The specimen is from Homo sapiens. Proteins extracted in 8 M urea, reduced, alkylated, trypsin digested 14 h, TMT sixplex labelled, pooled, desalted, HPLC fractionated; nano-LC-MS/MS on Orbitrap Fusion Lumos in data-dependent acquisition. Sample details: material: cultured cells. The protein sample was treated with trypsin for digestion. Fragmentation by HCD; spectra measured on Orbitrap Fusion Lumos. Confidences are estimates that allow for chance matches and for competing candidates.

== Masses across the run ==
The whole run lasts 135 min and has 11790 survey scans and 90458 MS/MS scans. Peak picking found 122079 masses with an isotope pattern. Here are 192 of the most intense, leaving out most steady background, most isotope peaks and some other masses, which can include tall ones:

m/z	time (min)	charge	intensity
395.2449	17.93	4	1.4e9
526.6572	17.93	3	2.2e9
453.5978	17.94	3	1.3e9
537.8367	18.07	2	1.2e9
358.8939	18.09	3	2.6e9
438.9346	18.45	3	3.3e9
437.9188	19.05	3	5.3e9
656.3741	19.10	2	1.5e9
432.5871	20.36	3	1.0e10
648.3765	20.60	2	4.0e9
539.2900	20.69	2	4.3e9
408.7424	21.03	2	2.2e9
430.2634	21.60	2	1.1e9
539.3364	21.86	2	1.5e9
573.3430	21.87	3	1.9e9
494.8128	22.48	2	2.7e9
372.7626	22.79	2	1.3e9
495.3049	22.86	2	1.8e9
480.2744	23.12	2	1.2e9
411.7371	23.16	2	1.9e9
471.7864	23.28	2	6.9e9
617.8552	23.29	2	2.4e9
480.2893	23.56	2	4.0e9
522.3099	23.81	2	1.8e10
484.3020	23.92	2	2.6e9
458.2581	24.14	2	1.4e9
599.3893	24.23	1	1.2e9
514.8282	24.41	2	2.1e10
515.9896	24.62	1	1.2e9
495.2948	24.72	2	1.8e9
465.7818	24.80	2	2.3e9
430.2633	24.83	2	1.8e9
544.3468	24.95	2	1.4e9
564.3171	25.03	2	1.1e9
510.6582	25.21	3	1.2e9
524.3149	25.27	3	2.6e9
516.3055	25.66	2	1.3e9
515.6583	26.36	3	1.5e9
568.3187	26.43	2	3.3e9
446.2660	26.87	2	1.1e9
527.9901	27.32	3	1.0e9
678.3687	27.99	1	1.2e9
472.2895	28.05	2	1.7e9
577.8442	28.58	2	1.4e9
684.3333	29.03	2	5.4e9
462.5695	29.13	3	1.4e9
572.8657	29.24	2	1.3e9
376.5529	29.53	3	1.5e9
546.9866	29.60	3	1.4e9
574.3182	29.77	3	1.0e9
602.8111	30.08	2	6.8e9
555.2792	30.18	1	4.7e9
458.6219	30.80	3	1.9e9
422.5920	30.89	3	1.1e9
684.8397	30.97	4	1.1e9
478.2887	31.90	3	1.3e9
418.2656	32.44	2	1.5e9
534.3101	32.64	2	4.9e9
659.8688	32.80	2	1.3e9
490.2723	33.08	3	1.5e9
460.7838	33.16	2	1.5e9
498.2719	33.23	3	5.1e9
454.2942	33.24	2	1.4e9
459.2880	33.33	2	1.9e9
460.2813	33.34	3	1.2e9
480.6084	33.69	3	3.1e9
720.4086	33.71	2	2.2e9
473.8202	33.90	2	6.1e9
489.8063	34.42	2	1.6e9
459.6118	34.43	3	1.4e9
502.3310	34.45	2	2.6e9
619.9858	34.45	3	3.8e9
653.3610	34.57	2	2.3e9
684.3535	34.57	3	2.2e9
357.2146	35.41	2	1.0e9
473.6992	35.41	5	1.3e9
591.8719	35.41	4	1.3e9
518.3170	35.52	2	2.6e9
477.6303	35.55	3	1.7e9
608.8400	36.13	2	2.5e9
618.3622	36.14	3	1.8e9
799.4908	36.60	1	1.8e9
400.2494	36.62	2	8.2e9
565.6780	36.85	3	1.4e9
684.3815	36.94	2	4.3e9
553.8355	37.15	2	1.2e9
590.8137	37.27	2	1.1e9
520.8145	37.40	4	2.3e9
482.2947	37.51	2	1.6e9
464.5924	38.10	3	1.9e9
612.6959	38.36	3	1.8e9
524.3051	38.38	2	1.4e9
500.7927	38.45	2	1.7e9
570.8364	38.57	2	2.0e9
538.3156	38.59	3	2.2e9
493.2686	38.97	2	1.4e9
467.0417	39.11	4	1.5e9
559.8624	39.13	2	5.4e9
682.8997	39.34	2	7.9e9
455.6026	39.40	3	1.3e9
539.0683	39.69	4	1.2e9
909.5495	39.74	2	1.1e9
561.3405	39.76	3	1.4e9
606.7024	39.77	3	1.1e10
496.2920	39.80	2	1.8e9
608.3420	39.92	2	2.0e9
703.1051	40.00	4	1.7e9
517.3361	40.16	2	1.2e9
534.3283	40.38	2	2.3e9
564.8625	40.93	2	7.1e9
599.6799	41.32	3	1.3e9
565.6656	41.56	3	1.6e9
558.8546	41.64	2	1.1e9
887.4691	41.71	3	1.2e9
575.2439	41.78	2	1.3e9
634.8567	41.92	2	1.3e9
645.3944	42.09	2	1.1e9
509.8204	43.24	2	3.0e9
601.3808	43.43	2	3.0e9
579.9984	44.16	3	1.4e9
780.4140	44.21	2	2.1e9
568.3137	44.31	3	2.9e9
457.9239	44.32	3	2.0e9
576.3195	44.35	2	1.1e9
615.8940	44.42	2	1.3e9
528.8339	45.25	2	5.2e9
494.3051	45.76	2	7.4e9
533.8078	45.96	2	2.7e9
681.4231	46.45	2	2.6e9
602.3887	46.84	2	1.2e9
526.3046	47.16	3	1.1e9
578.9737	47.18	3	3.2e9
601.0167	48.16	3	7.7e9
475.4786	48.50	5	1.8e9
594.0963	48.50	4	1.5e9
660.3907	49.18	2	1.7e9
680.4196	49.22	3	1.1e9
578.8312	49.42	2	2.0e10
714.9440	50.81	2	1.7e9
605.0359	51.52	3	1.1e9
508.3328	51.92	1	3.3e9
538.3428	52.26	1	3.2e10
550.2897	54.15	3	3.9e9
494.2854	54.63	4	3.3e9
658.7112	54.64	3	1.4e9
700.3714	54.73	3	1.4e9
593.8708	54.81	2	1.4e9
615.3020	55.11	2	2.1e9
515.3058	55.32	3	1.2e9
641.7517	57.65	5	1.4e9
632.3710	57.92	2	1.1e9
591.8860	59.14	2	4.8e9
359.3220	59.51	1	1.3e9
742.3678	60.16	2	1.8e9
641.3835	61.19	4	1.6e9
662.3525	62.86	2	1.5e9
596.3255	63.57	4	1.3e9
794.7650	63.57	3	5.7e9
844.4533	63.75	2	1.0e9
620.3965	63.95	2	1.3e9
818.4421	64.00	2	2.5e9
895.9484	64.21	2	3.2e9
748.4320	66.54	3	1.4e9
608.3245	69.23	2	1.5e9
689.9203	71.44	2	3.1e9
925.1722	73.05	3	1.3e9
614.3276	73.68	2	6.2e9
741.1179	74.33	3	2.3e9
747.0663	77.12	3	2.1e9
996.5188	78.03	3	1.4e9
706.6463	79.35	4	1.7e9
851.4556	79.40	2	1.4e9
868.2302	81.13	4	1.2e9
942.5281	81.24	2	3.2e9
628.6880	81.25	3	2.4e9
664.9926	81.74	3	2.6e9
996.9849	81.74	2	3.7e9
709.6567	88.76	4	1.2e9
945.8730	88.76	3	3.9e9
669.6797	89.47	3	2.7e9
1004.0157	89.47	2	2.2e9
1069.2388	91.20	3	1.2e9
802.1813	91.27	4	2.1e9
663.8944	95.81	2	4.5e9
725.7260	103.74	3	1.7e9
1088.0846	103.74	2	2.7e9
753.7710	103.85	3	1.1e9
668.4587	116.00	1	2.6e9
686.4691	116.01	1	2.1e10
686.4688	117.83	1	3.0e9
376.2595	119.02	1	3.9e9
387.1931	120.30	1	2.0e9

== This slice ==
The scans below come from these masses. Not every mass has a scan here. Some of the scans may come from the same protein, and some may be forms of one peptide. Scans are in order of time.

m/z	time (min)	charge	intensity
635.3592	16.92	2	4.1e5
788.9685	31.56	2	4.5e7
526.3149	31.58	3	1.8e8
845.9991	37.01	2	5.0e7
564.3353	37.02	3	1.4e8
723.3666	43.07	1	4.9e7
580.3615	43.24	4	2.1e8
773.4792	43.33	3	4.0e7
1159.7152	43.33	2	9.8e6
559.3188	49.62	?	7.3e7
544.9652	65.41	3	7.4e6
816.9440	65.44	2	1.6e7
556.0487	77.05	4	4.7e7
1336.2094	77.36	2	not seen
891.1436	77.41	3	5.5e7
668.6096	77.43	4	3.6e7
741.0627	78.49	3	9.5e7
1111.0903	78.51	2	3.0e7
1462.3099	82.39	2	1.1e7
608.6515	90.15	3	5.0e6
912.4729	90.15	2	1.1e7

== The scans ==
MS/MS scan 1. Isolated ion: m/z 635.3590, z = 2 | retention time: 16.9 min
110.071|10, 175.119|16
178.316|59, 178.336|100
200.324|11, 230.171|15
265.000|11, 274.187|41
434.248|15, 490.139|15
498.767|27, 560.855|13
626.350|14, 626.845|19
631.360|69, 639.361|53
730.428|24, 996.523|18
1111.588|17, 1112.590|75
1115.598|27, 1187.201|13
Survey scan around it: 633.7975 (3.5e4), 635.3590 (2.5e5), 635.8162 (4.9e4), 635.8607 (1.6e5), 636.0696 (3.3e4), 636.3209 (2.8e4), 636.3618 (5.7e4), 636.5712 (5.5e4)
Possible peptides:
* [+229.1629]-KASDVHEVR (75%)
* none of these (25%)
Marked peaks: 110.071: immonium H; 175.119: y1; 230.171: cleaved tag; 274.187: y2; 434.248: b6(2+); 498.767: b7(2+); 626.350: prec-H2O(2+); 626.845: prec-NH3(2+); 631.360: b4; 639.361: y5; 730.428: b5; 996.523: b7

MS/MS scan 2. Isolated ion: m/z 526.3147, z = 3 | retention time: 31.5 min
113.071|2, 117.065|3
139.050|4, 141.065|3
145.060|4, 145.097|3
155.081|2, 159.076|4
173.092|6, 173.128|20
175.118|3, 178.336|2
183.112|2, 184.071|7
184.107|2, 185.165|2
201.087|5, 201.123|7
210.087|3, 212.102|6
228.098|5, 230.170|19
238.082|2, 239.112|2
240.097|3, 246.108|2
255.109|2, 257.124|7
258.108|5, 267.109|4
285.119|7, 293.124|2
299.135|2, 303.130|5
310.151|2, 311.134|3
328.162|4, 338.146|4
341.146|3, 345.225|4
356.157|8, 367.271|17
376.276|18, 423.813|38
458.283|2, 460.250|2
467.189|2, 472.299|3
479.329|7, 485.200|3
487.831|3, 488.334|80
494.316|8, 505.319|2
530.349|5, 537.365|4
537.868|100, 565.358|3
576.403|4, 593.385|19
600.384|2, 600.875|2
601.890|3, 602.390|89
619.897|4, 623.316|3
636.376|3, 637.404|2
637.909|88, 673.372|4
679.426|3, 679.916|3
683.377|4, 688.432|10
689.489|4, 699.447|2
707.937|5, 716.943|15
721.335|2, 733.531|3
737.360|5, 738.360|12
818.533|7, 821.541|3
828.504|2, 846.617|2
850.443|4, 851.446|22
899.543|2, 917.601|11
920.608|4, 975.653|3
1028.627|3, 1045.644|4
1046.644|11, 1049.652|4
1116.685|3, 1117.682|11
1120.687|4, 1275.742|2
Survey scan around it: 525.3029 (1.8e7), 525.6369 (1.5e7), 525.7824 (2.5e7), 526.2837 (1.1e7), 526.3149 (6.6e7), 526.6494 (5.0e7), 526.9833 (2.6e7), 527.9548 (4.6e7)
Possible peptides:
* GSGTAEVELK[+229.1629]K[+229.1629] (99%)
Marked peaks: 117.065: a2; 141.065: int(GT-H2O); 145.060: b2; 145.097: int(TA-CO); 155.081: int(TA-H2O); 159.076: int(GT); 173.092: int(TA); 184.071: b3-H2O; 201.087: int(AE); 228.098: int(SGT-H2O); 230.170: cleaved tag; 246.108: int(SGT); 285.119: b4-H2O; 303.130: b4; 356.157: b5-H2O; 367.271: y2(2+); 376.276: y1; 423.813: y3(2+); 479.329: y4-H2O(2+); 485.200: b6-H2O; 488.334: y4(2+); 537.868: y5(2+); 593.385: y6-H2O(2+); 602.390: y6(2+); 637.909: y7(2+); 679.426: y8-H2O(2+); 679.916: y8-NH3(2+); 688.432: y8(2+); 707.937: y9-H2O(2+); 716.943: y9(2+); 733.531: y2; 846.617: y3; 975.653: y4

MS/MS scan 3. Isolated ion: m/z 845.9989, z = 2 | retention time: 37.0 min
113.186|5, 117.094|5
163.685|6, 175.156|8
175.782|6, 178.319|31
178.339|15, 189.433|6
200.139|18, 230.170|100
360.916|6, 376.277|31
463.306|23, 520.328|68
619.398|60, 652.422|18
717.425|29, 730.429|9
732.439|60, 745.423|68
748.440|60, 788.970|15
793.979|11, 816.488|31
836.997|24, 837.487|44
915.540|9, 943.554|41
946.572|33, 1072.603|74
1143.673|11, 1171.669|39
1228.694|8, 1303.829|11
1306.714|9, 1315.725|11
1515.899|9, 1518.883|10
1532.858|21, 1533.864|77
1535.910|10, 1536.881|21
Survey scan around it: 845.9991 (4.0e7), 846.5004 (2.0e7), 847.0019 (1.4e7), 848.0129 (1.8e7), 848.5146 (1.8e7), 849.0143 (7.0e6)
Possible peptides:
* NIC[+57.0215]K[+229.1629]VVEVGSK[+229.1629] (99%)
Marked peaks: 200.139: a2; 230.170: cleaved tag; 376.277: y1; 463.306: y2; 520.328: y3; 619.398: y4; 652.422: y8(2+); 717.425: a4; 730.429: y5-H2O; 732.439: y9(2+); 745.423: b4; 748.440: y5; 788.970: y10(2+); 836.997: prec-H2O(2+); 837.487: prec-NH3(2+); 943.554: b6; 946.572: y7; 1072.603: b7; 1143.673: a8; 1171.669: b8; 1228.694: b9; 1303.829: y8; 1315.725: b10

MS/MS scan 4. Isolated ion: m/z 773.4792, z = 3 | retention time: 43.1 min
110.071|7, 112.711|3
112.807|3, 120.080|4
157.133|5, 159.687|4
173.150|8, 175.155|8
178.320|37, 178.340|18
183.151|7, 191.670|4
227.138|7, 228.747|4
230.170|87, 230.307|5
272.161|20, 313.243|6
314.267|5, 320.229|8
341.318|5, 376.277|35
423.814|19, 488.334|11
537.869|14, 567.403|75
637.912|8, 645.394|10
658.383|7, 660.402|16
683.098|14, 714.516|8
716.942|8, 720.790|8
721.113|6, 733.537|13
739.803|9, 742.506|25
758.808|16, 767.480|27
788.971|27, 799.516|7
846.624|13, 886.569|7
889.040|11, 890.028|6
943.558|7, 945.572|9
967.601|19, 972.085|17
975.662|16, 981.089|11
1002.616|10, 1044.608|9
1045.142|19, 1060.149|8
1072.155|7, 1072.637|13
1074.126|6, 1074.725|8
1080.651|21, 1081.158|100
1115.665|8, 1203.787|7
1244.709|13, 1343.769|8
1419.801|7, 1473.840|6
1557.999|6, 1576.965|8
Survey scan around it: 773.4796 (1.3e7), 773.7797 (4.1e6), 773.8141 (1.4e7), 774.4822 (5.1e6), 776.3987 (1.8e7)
Relative to scan 2, this peptide measures about 741.49 Da heavier. Recurring here: scan 2's y2, y3, y3(2+), y4, y4(2+), y5(2+), y7(2+) and y9(2+). Moved by the same mass: that scan's b2 to 886.569 (b7 here).
Possible peptides:
* TGLIK[+229.1629]GSGTAEVELK[+229.1629]K[+229.1629] (99%)
Marked peaks: 230.170: cleaved tag; 272.161: b3; 376.277: y1; 423.814: y3(2+); 488.334: y4(2+); 537.869: y5(2+); 637.912: y7(2+); 683.098: y13(3+); 716.942: y9(2+); 720.790: y14(3+); 733.537: y2; 739.803: y15(3+); 742.506: b5; 767.480: prec-H2O(3+); 788.971: y11(2+); 799.516: b6; 846.624: y3; 886.569: b7; 967.601: y12(2+); 972.085: b15(2+); 975.662: y4; 1072.155: y14-NH3(2+); 1074.725: y5; 1115.665: b10; 1203.787: y6; 1244.709: b11; 1343.769: b12

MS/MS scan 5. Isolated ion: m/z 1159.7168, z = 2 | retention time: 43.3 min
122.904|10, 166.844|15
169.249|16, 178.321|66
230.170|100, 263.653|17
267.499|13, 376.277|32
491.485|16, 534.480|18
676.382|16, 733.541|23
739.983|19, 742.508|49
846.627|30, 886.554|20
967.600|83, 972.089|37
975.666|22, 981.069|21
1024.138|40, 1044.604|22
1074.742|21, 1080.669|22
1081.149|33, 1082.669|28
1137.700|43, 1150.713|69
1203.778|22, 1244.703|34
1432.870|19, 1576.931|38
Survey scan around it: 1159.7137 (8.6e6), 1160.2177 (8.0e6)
The same neutral mass as scan 4, in a different charge state and at about the same time. Shared peaks include that scan's b15(2+), y1, y2, y3, y4, y5, y6 and y12(2+).
Possible peptides:
* TGLIK[+229.1629]GSGTAEVELK[+229.1629]K[+229.1629] (99%)
Marked peaks: 230.170: cleaved tag; 376.277: y1; 733.541: y2; 742.508: b5; 846.627: y3; 886.554: b7; 967.600: y12(2+); 972.089: b15(2+); 975.666: y4; 1024.138: y13(2+); 1044.604: b9; 1074.742: y5; 1080.669: y14(2+); 1150.713: prec-H2O(2+); 1203.778: y6; 1244.703: b11; 1432.870: y9; 1576.931: y11

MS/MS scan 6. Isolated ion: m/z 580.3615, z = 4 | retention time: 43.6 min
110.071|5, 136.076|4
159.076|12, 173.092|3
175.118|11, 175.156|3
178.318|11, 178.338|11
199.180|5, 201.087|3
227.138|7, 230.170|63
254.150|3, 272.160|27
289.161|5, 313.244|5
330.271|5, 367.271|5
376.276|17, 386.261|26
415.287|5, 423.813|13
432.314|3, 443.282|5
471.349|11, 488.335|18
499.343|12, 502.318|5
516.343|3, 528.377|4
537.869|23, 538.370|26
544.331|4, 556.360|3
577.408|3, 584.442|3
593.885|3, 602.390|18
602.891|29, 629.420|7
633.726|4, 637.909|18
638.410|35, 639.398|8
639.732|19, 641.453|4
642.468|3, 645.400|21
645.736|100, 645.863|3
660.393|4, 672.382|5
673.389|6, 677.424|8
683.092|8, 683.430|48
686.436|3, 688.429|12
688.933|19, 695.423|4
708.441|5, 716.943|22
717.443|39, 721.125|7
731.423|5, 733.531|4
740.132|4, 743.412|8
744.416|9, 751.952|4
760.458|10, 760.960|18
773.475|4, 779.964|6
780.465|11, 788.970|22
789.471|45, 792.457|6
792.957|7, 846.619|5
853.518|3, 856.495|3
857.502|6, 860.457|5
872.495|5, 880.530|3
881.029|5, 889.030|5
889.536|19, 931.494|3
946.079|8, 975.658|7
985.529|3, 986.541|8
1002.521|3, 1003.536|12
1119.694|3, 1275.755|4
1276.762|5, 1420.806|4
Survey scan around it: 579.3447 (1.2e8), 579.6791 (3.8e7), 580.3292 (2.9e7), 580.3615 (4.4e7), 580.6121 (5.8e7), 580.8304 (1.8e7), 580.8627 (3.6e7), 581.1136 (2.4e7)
Same neutral mass as scan 4, at another charge and at about the same time. Recurring here: scan 4's y3(2+), y4, y4(2+), y5(2+), y7(2+), y9(2+), y11(2+) and y13(3+).
Possible peptides:
* TGLIK[+229.1629]GSGTAEVELK[+229.1629]K[+229.1629] (99%)
Marked peaks: 159.076: b2; 230.170: cleaved tag; 254.150: b3-H2O; 272.160: b3; 367.271: y2(2+); 376.276: y1; 423.813: y3(2+); 488.335: y4(2+); 502.318: int(K[+229.1629]GS); 537.869: y5(2+); 538.370: y5(2+) iso1; 602.390: y6(2+); 637.909: y7(2+); 641.453: int(GLIK[+229.1629]); 645.400: y12(3+); 683.092: y13(3+); 688.429: y8(2+); 688.933: y8(2+) iso1; 716.943: y9(2+); 733.531: y2; 751.952: y10-NH3(2+); 760.458: y10(2+); 779.964: y11-H2O(2+); 780.465: y11-H2O(2+) iso1; 788.970: y11(2+); 846.619: y3; 975.658: y4

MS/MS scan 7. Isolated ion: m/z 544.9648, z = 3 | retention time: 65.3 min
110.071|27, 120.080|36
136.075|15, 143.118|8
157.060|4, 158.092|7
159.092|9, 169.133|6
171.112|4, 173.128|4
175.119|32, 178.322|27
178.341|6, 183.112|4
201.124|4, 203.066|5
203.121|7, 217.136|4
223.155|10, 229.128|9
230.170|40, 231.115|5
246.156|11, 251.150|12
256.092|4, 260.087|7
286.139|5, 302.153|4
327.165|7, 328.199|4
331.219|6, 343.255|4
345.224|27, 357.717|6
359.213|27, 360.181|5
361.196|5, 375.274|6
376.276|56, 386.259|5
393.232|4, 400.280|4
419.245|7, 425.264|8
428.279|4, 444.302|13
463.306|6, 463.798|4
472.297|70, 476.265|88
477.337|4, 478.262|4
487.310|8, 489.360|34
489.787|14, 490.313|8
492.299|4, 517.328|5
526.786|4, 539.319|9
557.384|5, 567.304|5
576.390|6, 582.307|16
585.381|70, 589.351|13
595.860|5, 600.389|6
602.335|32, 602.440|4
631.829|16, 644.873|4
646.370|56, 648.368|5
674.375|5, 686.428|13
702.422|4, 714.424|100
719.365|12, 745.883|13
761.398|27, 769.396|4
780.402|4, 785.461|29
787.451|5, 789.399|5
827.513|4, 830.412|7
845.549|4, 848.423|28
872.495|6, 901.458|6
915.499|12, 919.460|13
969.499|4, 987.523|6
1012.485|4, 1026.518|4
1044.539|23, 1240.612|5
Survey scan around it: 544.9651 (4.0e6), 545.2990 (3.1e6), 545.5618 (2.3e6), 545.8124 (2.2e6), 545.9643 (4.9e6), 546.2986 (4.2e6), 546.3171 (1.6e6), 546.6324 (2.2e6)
Possible peptides:
* [+229.1629]-EILEASDGIMVAR (99%)
Marked peaks: 143.118: int(GI-CO); 158.092: y1-NH3; 171.112: int(GI); 175.119: y1; 203.066: int(SD); 203.121: int(MV-CO); 229.128: y2-NH3; 230.170: cleaved tag; 231.115: int(MV); 246.156: y2; 260.087: int(SDG); 286.139: int(DGI); 302.153: int(GIM); 328.199: y3-NH3; 331.219: a1; 345.224: y3; 359.213: b1; 444.302: a2; 472.297: b2; 476.265: y4; 557.384: a3; 585.381: b3; 589.351: y5; 646.370: y6; 686.428: a4; 714.424: b4; 761.398: y7; 785.461: b5; 830.412: y8-H2O; 848.423: y8; 872.495: b6; 901.458: y9-H2O; 919.460: y9; 987.523: b7; 1044.539: b8

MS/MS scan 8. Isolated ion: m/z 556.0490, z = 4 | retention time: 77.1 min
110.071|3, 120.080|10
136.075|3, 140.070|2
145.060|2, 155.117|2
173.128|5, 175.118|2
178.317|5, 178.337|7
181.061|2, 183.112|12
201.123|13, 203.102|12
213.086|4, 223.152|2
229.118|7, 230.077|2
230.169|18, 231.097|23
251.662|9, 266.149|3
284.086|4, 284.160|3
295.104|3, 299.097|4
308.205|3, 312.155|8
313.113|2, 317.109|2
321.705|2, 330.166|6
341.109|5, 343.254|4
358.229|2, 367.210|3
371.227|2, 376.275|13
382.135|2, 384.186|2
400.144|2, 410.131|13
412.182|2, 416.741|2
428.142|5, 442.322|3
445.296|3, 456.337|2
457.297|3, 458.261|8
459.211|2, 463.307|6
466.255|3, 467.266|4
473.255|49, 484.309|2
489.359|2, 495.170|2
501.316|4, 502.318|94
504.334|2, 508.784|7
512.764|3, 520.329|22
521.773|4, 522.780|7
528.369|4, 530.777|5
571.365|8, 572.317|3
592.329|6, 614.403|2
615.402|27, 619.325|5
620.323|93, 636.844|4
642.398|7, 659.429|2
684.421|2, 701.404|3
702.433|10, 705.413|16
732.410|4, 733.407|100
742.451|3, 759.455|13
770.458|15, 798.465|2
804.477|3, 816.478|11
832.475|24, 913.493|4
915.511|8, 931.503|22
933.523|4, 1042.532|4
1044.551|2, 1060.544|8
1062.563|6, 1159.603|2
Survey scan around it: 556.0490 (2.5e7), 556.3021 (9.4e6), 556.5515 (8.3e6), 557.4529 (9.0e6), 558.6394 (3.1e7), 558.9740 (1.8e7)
Possible peptides:
* [+229.1629]-GADFLVTEVEN[-17.0265]GGSLGSK[+229.1629] (75%)
* none of these (25%)
Marked peaks: 120.080: immonium F; 145.060: int(GS); 173.128: int(VT-CO); 183.112: int(VT-H2O); 201.123: int(VT); 203.102: int(TE-CO); 213.086: int(TE-H2O); 223.152: y2-H2O(2+); 229.118: int(EV); 230.169: cleaved tag; 231.097: int(TE); 251.662: y3-H2O(2+); 284.086: int(EN[-17.0265]G); 299.097: int(N[-17.0265]GGS); 308.205: y4-H2O(2+); 312.155: int(VTE-H2O); 330.166: int(VTE); 341.109: int(EN[-17.0265]GG); 358.229: b2; 376.275: y1; 445.296: y2-H2O; 459.211: int(TEVE); 463.307: y2; 466.255: y8(2+); 473.255: b3; 502.318: y3-H2O; 520.329: y3; 521.773: y9-H2O(2+); 530.777: y9(2+); 592.329: a4; 615.402: y4-H2O; 620.323: b4; 702.433: y5-H2O; 705.413: a5; 733.407: b5; 759.455: y6-H2O; 804.477: a6; 816.478: y7-H2O; 832.475: b6; 913.493: y8-H2O; 915.511: b7-H2O; 931.503: y8; 933.523: b7; 1042.532: y9-H2O; 1044.551: b8-H2O; 1060.544: y9; 1062.563: b8; 1159.603: y10

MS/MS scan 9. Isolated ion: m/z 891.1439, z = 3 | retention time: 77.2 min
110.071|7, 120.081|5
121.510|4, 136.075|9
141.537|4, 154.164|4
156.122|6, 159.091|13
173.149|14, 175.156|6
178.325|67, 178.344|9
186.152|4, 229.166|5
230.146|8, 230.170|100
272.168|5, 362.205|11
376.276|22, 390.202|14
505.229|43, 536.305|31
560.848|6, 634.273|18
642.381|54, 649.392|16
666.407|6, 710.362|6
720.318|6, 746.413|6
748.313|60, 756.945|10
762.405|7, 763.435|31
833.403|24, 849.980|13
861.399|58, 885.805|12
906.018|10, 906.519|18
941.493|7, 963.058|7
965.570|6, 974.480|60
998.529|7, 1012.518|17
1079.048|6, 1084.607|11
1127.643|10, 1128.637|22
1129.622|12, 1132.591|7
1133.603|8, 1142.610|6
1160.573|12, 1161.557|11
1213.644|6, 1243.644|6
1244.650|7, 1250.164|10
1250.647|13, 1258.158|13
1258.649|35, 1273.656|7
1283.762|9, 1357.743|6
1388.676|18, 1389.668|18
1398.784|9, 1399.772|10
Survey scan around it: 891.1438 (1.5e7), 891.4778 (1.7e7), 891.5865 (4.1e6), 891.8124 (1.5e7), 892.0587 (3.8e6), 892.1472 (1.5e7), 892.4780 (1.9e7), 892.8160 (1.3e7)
Possible peptides:
* [+229.1629]-C[+57.0215]DENILWLDYK[+229.1629]NIC[+57.0215]K[+229.1629] (99%)
Marked peaks: 136.075: immonium Y; 159.091: immonium W; 230.170: cleaved tag; 362.205: a1; 376.276: y1; 390.202: b1; 505.229: b2; 536.305: y2; 560.848: y5(2+); 634.273: b3; 642.381: y6(2+); 649.392: y3; 720.318: a4; 746.413: y4-NH3; 748.313: b4; 763.435: y4; 833.403: a5; 861.399: b5; 906.018: y10(2+); 906.519: y10(2+) iso1; 974.480: b6; 1160.573: b7; 1273.656: b8; 1283.762: y6; 1388.676: b9; 1389.668: b9 iso1; 1398.784: y7

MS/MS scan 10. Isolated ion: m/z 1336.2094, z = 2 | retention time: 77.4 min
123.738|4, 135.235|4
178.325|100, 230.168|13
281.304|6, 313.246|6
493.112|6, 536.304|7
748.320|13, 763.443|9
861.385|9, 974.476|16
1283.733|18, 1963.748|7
The same neutral mass as scan 9, in a different charge state and at about the same time. The peaks in common include scan 9's b4, b5, b6, y2 and y4.
Possible peptides:
* [+229.1629]-C[+57.0215]DENILWLDYK[+229.1629]NIC[+57.0215]K[+229.1629] (90%)
Marked peaks: 230.168: cleaved tag; 536.304: y2; 748.320: b4; 763.443: y4; 861.385: b5; 974.476: b6; 1283.733: y6

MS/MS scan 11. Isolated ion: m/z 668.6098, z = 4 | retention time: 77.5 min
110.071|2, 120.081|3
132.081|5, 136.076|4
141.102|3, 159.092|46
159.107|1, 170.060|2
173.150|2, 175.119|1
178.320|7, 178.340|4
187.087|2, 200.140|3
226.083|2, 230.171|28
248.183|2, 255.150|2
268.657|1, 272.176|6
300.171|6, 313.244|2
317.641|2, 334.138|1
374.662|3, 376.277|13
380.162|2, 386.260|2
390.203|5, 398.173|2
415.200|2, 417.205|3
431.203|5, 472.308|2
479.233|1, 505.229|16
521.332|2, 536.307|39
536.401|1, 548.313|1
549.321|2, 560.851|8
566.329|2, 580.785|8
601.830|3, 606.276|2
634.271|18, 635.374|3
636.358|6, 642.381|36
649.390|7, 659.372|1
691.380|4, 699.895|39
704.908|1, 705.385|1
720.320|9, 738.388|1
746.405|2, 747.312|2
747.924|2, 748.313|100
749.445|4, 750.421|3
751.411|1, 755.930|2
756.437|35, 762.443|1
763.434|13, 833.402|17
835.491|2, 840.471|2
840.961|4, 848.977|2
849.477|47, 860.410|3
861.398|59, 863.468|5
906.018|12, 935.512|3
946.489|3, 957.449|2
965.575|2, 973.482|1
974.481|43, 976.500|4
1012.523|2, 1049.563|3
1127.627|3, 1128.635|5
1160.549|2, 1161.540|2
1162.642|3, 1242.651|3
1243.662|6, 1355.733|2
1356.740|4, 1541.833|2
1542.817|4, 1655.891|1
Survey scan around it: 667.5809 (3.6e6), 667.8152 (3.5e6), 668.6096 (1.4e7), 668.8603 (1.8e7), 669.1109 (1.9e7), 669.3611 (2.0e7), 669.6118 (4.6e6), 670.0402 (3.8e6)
The same neutral mass as scan 9, at another charge and at about the same time. Shared peaks include scan 9's b6, y1, y2, y3, y4, y5(2+), y6(2+) and y10(2+).
Possible peptides:
* [+229.1629]-C[+57.0215]DENILWLDYK[+229.1629]NIC[+57.0215]K[+229.1629] (99%)
Marked peaks: 136.076: immonium Y; 159.092: immonium W; 230.171: cleaved tag; 268.657: y2(2+); 272.176: int(LW-CO); 300.171: int(LW); 376.277: y1; 390.203: b1; 415.200: int(WLD); 472.308: int(K[+229.1629]N); 505.229: b2; 521.332: int(YK[+229.1629]); 536.307: y2; 560.851: y5(2+); 606.276: a3; 634.271: b3; 635.374: int(YK[+229.1629]N); 636.358: int(DYK[+229.1629]); 642.381: y6(2+); 649.390: y3; 691.380: y7-NH3(2+); 699.895: y7(2+); 720.320: a4; 746.405: y4-NH3; 747.924: y8-NH3(2+); 748.313: b4; 749.445: int(LDYK[+229.1629]); 756.437: y8(2+); 763.434: y4; 833.402: a5; 840.471: y9-H2O(2+); 840.961: y9-NH3(2+); 849.477: y9(2+); 861.398: b5; 906.018: y10(2+); 946.489: b11-NH3(2+); 957.449: b6-NH3; 974.481: b6

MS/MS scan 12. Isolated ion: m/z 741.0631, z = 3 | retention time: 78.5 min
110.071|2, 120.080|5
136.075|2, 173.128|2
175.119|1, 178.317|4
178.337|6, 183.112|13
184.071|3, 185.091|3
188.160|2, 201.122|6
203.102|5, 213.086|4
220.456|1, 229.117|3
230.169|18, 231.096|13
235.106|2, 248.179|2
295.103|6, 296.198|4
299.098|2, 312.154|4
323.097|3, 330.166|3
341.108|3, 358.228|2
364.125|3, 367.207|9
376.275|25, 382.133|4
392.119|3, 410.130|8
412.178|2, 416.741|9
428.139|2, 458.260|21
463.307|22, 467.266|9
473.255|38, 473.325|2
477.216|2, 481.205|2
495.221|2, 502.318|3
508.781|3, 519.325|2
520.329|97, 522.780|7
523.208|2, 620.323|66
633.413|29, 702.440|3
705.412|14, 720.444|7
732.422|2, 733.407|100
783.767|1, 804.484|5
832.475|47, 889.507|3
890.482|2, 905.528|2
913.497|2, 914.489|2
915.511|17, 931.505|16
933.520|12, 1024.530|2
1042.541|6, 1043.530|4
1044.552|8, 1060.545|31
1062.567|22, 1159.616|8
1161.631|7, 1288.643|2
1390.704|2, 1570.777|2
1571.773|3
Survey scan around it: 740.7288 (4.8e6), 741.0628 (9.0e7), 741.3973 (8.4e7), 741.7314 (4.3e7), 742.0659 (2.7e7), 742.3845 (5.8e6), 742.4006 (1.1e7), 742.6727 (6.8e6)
Possible peptides:
* [+229.1629]-GADFLVTEVEN[-17.0265]GGSLGSK[+229.1629] (70%)
* none of these (30%)
Marked peaks: 120.080: immonium F; 173.128: int(VT-CO); 183.112: int(VT-H2O); 201.122: int(VT); 203.102: int(TE-CO); 213.086: int(TE-H2O); 229.117: int(EV); 230.169: cleaved tag; 231.096: int(TE); 299.098: int(N[-17.0265]GGS); 312.154: int(VTE-H2O); 330.166: int(VTE); 341.108: int(EN[-17.0265]GG); 358.228: b2; 376.275: y1; 463.307: y2; 473.255: b3; 502.318: y3-H2O; 520.329: y3; 620.323: b4; 633.413: y4; 702.440: y5-H2O; 705.412: a5; 720.444: y5; 733.407: b5; 804.484: a6; 832.475: b6; 905.528: a7; 913.497: y8-H2O; 915.511: b7-H2O; 931.505: y8; 933.520: b7; 1042.541: y9-H2O; 1044.552: b8-H2O; 1060.545: y9; 1062.567: b8; 1159.616: y10; 1161.631: b9

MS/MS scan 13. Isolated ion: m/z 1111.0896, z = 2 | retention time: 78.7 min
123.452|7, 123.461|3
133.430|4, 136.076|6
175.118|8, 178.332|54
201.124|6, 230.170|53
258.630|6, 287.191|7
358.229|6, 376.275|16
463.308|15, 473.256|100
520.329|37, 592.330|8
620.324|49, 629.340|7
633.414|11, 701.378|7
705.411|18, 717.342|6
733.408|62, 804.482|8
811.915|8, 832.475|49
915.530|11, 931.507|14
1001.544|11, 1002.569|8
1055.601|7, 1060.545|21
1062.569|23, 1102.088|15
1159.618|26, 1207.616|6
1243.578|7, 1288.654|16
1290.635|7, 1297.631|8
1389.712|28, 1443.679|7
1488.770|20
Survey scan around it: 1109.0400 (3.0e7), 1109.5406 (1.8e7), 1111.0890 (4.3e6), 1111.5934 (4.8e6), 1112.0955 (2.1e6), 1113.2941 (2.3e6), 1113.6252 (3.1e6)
Possible peptides:
* [+229.1629]-GADFLVTEVEN[-17.0265]GGSLGSK[+229.1629] (70%)
* none of these (30%)
Marked peaks: 201.124: int(VT); 230.170: cleaved tag; 287.191: b1; 358.229: b2; 376.275: y1; 463.308: y2; 473.256: b3; 520.329: y3; 592.330: a4; 620.324: b4; 633.414: y4; 705.411: a5; 733.408: b5; 804.482: a6; 832.475: b6; 931.507: y8; 1060.545: y9; 1062.569: b8; 1102.088: prec-H2O(2+); 1159.618: y10; 1288.654: y11; 1389.712: y12; 1488.770: y13

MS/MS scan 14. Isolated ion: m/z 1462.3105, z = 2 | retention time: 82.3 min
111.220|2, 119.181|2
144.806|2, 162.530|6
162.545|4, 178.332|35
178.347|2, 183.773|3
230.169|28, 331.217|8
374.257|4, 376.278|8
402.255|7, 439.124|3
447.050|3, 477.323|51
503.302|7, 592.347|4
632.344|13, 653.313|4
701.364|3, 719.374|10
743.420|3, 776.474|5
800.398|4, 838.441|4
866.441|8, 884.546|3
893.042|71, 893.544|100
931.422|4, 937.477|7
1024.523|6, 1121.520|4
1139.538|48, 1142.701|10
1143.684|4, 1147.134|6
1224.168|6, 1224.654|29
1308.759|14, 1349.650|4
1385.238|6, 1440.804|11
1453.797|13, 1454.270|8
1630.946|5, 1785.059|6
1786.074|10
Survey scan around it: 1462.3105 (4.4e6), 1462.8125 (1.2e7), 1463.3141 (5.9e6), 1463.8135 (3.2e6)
Possible peptides:
* [+229.1629]-TATESFASDPILYRPVAVALDTK[+229.1629] (99%)
Marked peaks: 230.169: cleaved tag; 331.217: b1; 374.257: a2; 376.278: y1; 402.255: b2; 477.323: y2; 503.302: b3; 592.347: y3; 632.344: b4; 701.364: b5-H2O; 719.374: b5; 776.474: y5; 866.441: b6; 884.546: y14-NH3(2+); 893.042: y14(2+); 893.544: y14(2+) iso1; 937.477: b7; 1024.523: b8; 1121.520: b9-H2O; 1139.538: b9; 1142.701: y9; 1224.168: b21(2+); 1453.797: prec-NH3(2+); 1785.059: y14; 1786.074: y14 iso1

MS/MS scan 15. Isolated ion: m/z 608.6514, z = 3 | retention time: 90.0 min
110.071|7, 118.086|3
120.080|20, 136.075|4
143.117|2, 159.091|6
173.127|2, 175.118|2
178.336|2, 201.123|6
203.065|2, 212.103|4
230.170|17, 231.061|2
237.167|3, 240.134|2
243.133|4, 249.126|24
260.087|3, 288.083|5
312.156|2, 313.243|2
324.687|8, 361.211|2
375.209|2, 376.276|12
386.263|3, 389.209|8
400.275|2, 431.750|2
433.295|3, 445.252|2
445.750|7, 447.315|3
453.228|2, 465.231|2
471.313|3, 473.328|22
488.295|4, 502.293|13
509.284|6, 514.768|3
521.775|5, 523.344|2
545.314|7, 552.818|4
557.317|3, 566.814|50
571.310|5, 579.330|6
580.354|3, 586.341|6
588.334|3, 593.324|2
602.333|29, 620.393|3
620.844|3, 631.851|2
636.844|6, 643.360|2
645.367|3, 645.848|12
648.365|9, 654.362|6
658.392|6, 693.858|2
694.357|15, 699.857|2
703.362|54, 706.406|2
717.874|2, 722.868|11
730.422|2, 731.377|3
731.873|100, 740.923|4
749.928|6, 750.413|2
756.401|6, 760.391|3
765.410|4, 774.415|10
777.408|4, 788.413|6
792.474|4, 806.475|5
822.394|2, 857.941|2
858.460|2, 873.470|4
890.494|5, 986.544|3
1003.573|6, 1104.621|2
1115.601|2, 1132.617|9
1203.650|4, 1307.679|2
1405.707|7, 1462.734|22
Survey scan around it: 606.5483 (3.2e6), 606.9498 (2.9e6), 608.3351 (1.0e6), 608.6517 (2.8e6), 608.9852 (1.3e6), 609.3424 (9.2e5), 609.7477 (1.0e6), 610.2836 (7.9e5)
Possible peptides:
* [+229.1629]-RFDEILEASDGIMV (99%)
Marked peaks: 118.086: y1; 120.080: immonium F; 203.065: int(SD); 230.170: cleaved tag; 243.133: int(EI); 249.126: y2; 260.087: int(SDG); 324.687: b3(2+); 389.209: b4(2+); 445.750: b5(2+); 502.293: b6(2+); 566.814: b7(2+); 593.324: b8-H2O(2+); 602.333: b8(2+); 636.844: b9-H2O(2+); 645.848: b9(2+); 648.365: b3; 694.357: b10-H2O(2+); 703.362: b10(2+); 722.868: b11-H2O(2+); 731.873: b11(2+); 777.408: b4; 788.413: b12(2+); 873.470: b5-NH3; 890.494: b5; 986.544: b6-NH3; 1003.573: b6; 1104.621: a7; 1115.601: b7-NH3; 1132.617: b7; 1203.650: b8; 1405.707: b10; 1462.734: b11

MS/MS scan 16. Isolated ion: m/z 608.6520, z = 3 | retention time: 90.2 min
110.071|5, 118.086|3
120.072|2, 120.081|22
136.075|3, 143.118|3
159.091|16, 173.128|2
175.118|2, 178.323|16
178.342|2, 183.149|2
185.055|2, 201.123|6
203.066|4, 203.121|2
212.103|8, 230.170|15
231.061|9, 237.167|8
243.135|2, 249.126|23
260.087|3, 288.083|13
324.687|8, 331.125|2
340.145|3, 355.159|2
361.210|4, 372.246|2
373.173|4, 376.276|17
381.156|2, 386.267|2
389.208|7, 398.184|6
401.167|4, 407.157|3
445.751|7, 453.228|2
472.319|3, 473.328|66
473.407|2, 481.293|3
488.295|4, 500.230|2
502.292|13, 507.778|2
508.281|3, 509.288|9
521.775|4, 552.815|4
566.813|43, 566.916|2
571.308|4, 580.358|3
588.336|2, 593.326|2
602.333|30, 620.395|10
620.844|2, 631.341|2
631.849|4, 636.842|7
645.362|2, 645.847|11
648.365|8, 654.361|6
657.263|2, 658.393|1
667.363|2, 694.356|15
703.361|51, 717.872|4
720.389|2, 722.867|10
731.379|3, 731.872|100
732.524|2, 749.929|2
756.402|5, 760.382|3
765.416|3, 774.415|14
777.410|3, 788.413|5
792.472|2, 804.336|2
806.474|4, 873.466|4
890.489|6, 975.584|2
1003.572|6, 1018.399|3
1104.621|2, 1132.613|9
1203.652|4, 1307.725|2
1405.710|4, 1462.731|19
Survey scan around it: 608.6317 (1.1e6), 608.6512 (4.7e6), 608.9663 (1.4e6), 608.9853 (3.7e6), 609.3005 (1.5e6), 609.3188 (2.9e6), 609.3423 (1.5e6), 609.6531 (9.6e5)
The same precursor as scan 15 and at about the same time. The peaks in common include that scan's b9(2+), b10, b10(2+), b11, b11(2+), b12(2+), y1 and y2.
Possible peptides:
* [+229.1629]-RFDEILEASDGIMV (99%)
Marked peaks: 118.086: y1; 120.081: immonium F; 185.055: int(SD-H2O); 203.066: int(SD); 230.170: cleaved tag; 243.135: int(EI); 249.126: y2; 260.087: int(SDG); 324.687: b3(2+); 331.125: int(ASDG); 373.173: int(SDGI); 386.267: b1; 389.208: b4(2+); 445.751: b5(2+); 502.292: b6(2+); 566.813: b7(2+); 593.326: b8-H2O(2+); 602.333: b8(2+); 631.341: b3-NH3; 636.842: b9-H2O(2+); 645.847: b9(2+); 648.365: b3; 694.356: b10-H2O(2+); 703.361: b10(2+); 722.867: b11-H2O(2+); 731.872: b11(2+); 760.382: b4-NH3; 777.410: b4; 788.413: b12(2+); 873.466: b5-NH3; 890.489: b5; 975.584: a6; 1003.572: b6; 1104.621: a7; 1132.613: b7; 1203.652: b8; 1405.710: b10; 1462.731: b11

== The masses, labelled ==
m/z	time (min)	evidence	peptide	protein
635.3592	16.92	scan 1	[+229.1629]-KASDVHEVR (uncertain)	PKM, if the peptide is right
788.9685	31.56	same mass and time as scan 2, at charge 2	GSGTAEVELK[+229.1629]K[+229.1629]	PKM
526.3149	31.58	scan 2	GSGTAEVELK[+229.1629]K[+229.1629]	PKM
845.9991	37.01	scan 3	NIC[+57.0215]K[+229.1629]VVEVGSK[+229.1629]	PKM
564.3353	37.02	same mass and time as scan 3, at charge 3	NIC[+57.0215]K[+229.1629]VVEVGSK[+229.1629]	PKM
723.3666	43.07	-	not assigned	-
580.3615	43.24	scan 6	TGLIK[+229.1629]GSGTAEVELK[+229.1629]K[+229.1629]	PKM
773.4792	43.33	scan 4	TGLIK[+229.1629]GSGTAEVELK[+229.1629]K[+229.1629]	PKM
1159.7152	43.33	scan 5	TGLIK[+229.1629]GSGTAEVELK[+229.1629]K[+229.1629]	PKM
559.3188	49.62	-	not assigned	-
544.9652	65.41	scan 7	[+229.1629]-EILEASDGIMVAR	PKM
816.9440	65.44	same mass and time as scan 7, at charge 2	[+229.1629]-EILEASDGIMVAR	PKM
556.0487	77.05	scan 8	[+229.1629]-GADFLVTEVEN[-17.0265]GGSLGSK[+229.1629] (uncertain)	PKM, if the peptide is right
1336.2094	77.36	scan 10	[+229.1629]-C[+57.0215]DENILWLDYK[+229.1629]NIC[+57.0215]K[+229.1629]	PKM
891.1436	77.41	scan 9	[+229.1629]-C[+57.0215]DENILWLDYK[+229.1629]NIC[+57.0215]K[+229.1629]	PKM
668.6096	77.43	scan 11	[+229.1629]-C[+57.0215]DENILWLDYK[+229.1629]NIC[+57.0215]K[+229.1629]	PKM
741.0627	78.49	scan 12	[+229.1629]-GADFLVTEVEN[-17.0265]GGSLGSK[+229.1629] (uncertain)	PKM, if the peptide is right
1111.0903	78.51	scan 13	[+229.1629]-GADFLVTEVEN[-17.0265]GGSLGSK[+229.1629] (uncertain)	PKM, if the peptide is right
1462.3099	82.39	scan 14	[+229.1629]-TATESFASDPILYRPVAVALDTK[+229.1629]	PKM
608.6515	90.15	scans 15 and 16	[+229.1629]-RFDEILEASDGIMV	PKM
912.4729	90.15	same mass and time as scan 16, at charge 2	[+229.1629]-RFDEILEASDGIMV	PKM

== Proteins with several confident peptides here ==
- Scans 2, 3, 4, 5, 6, 7, 9, 10, 11, 14, 15 and 16: 7 peptides of Pyruvate kinase PKM (PKM, P14618). These scans cover residues 93-115, 121-136, 152-173 and 279-294 of its 531 residues. Scans 1, 8, 12 and 13 may belong here too.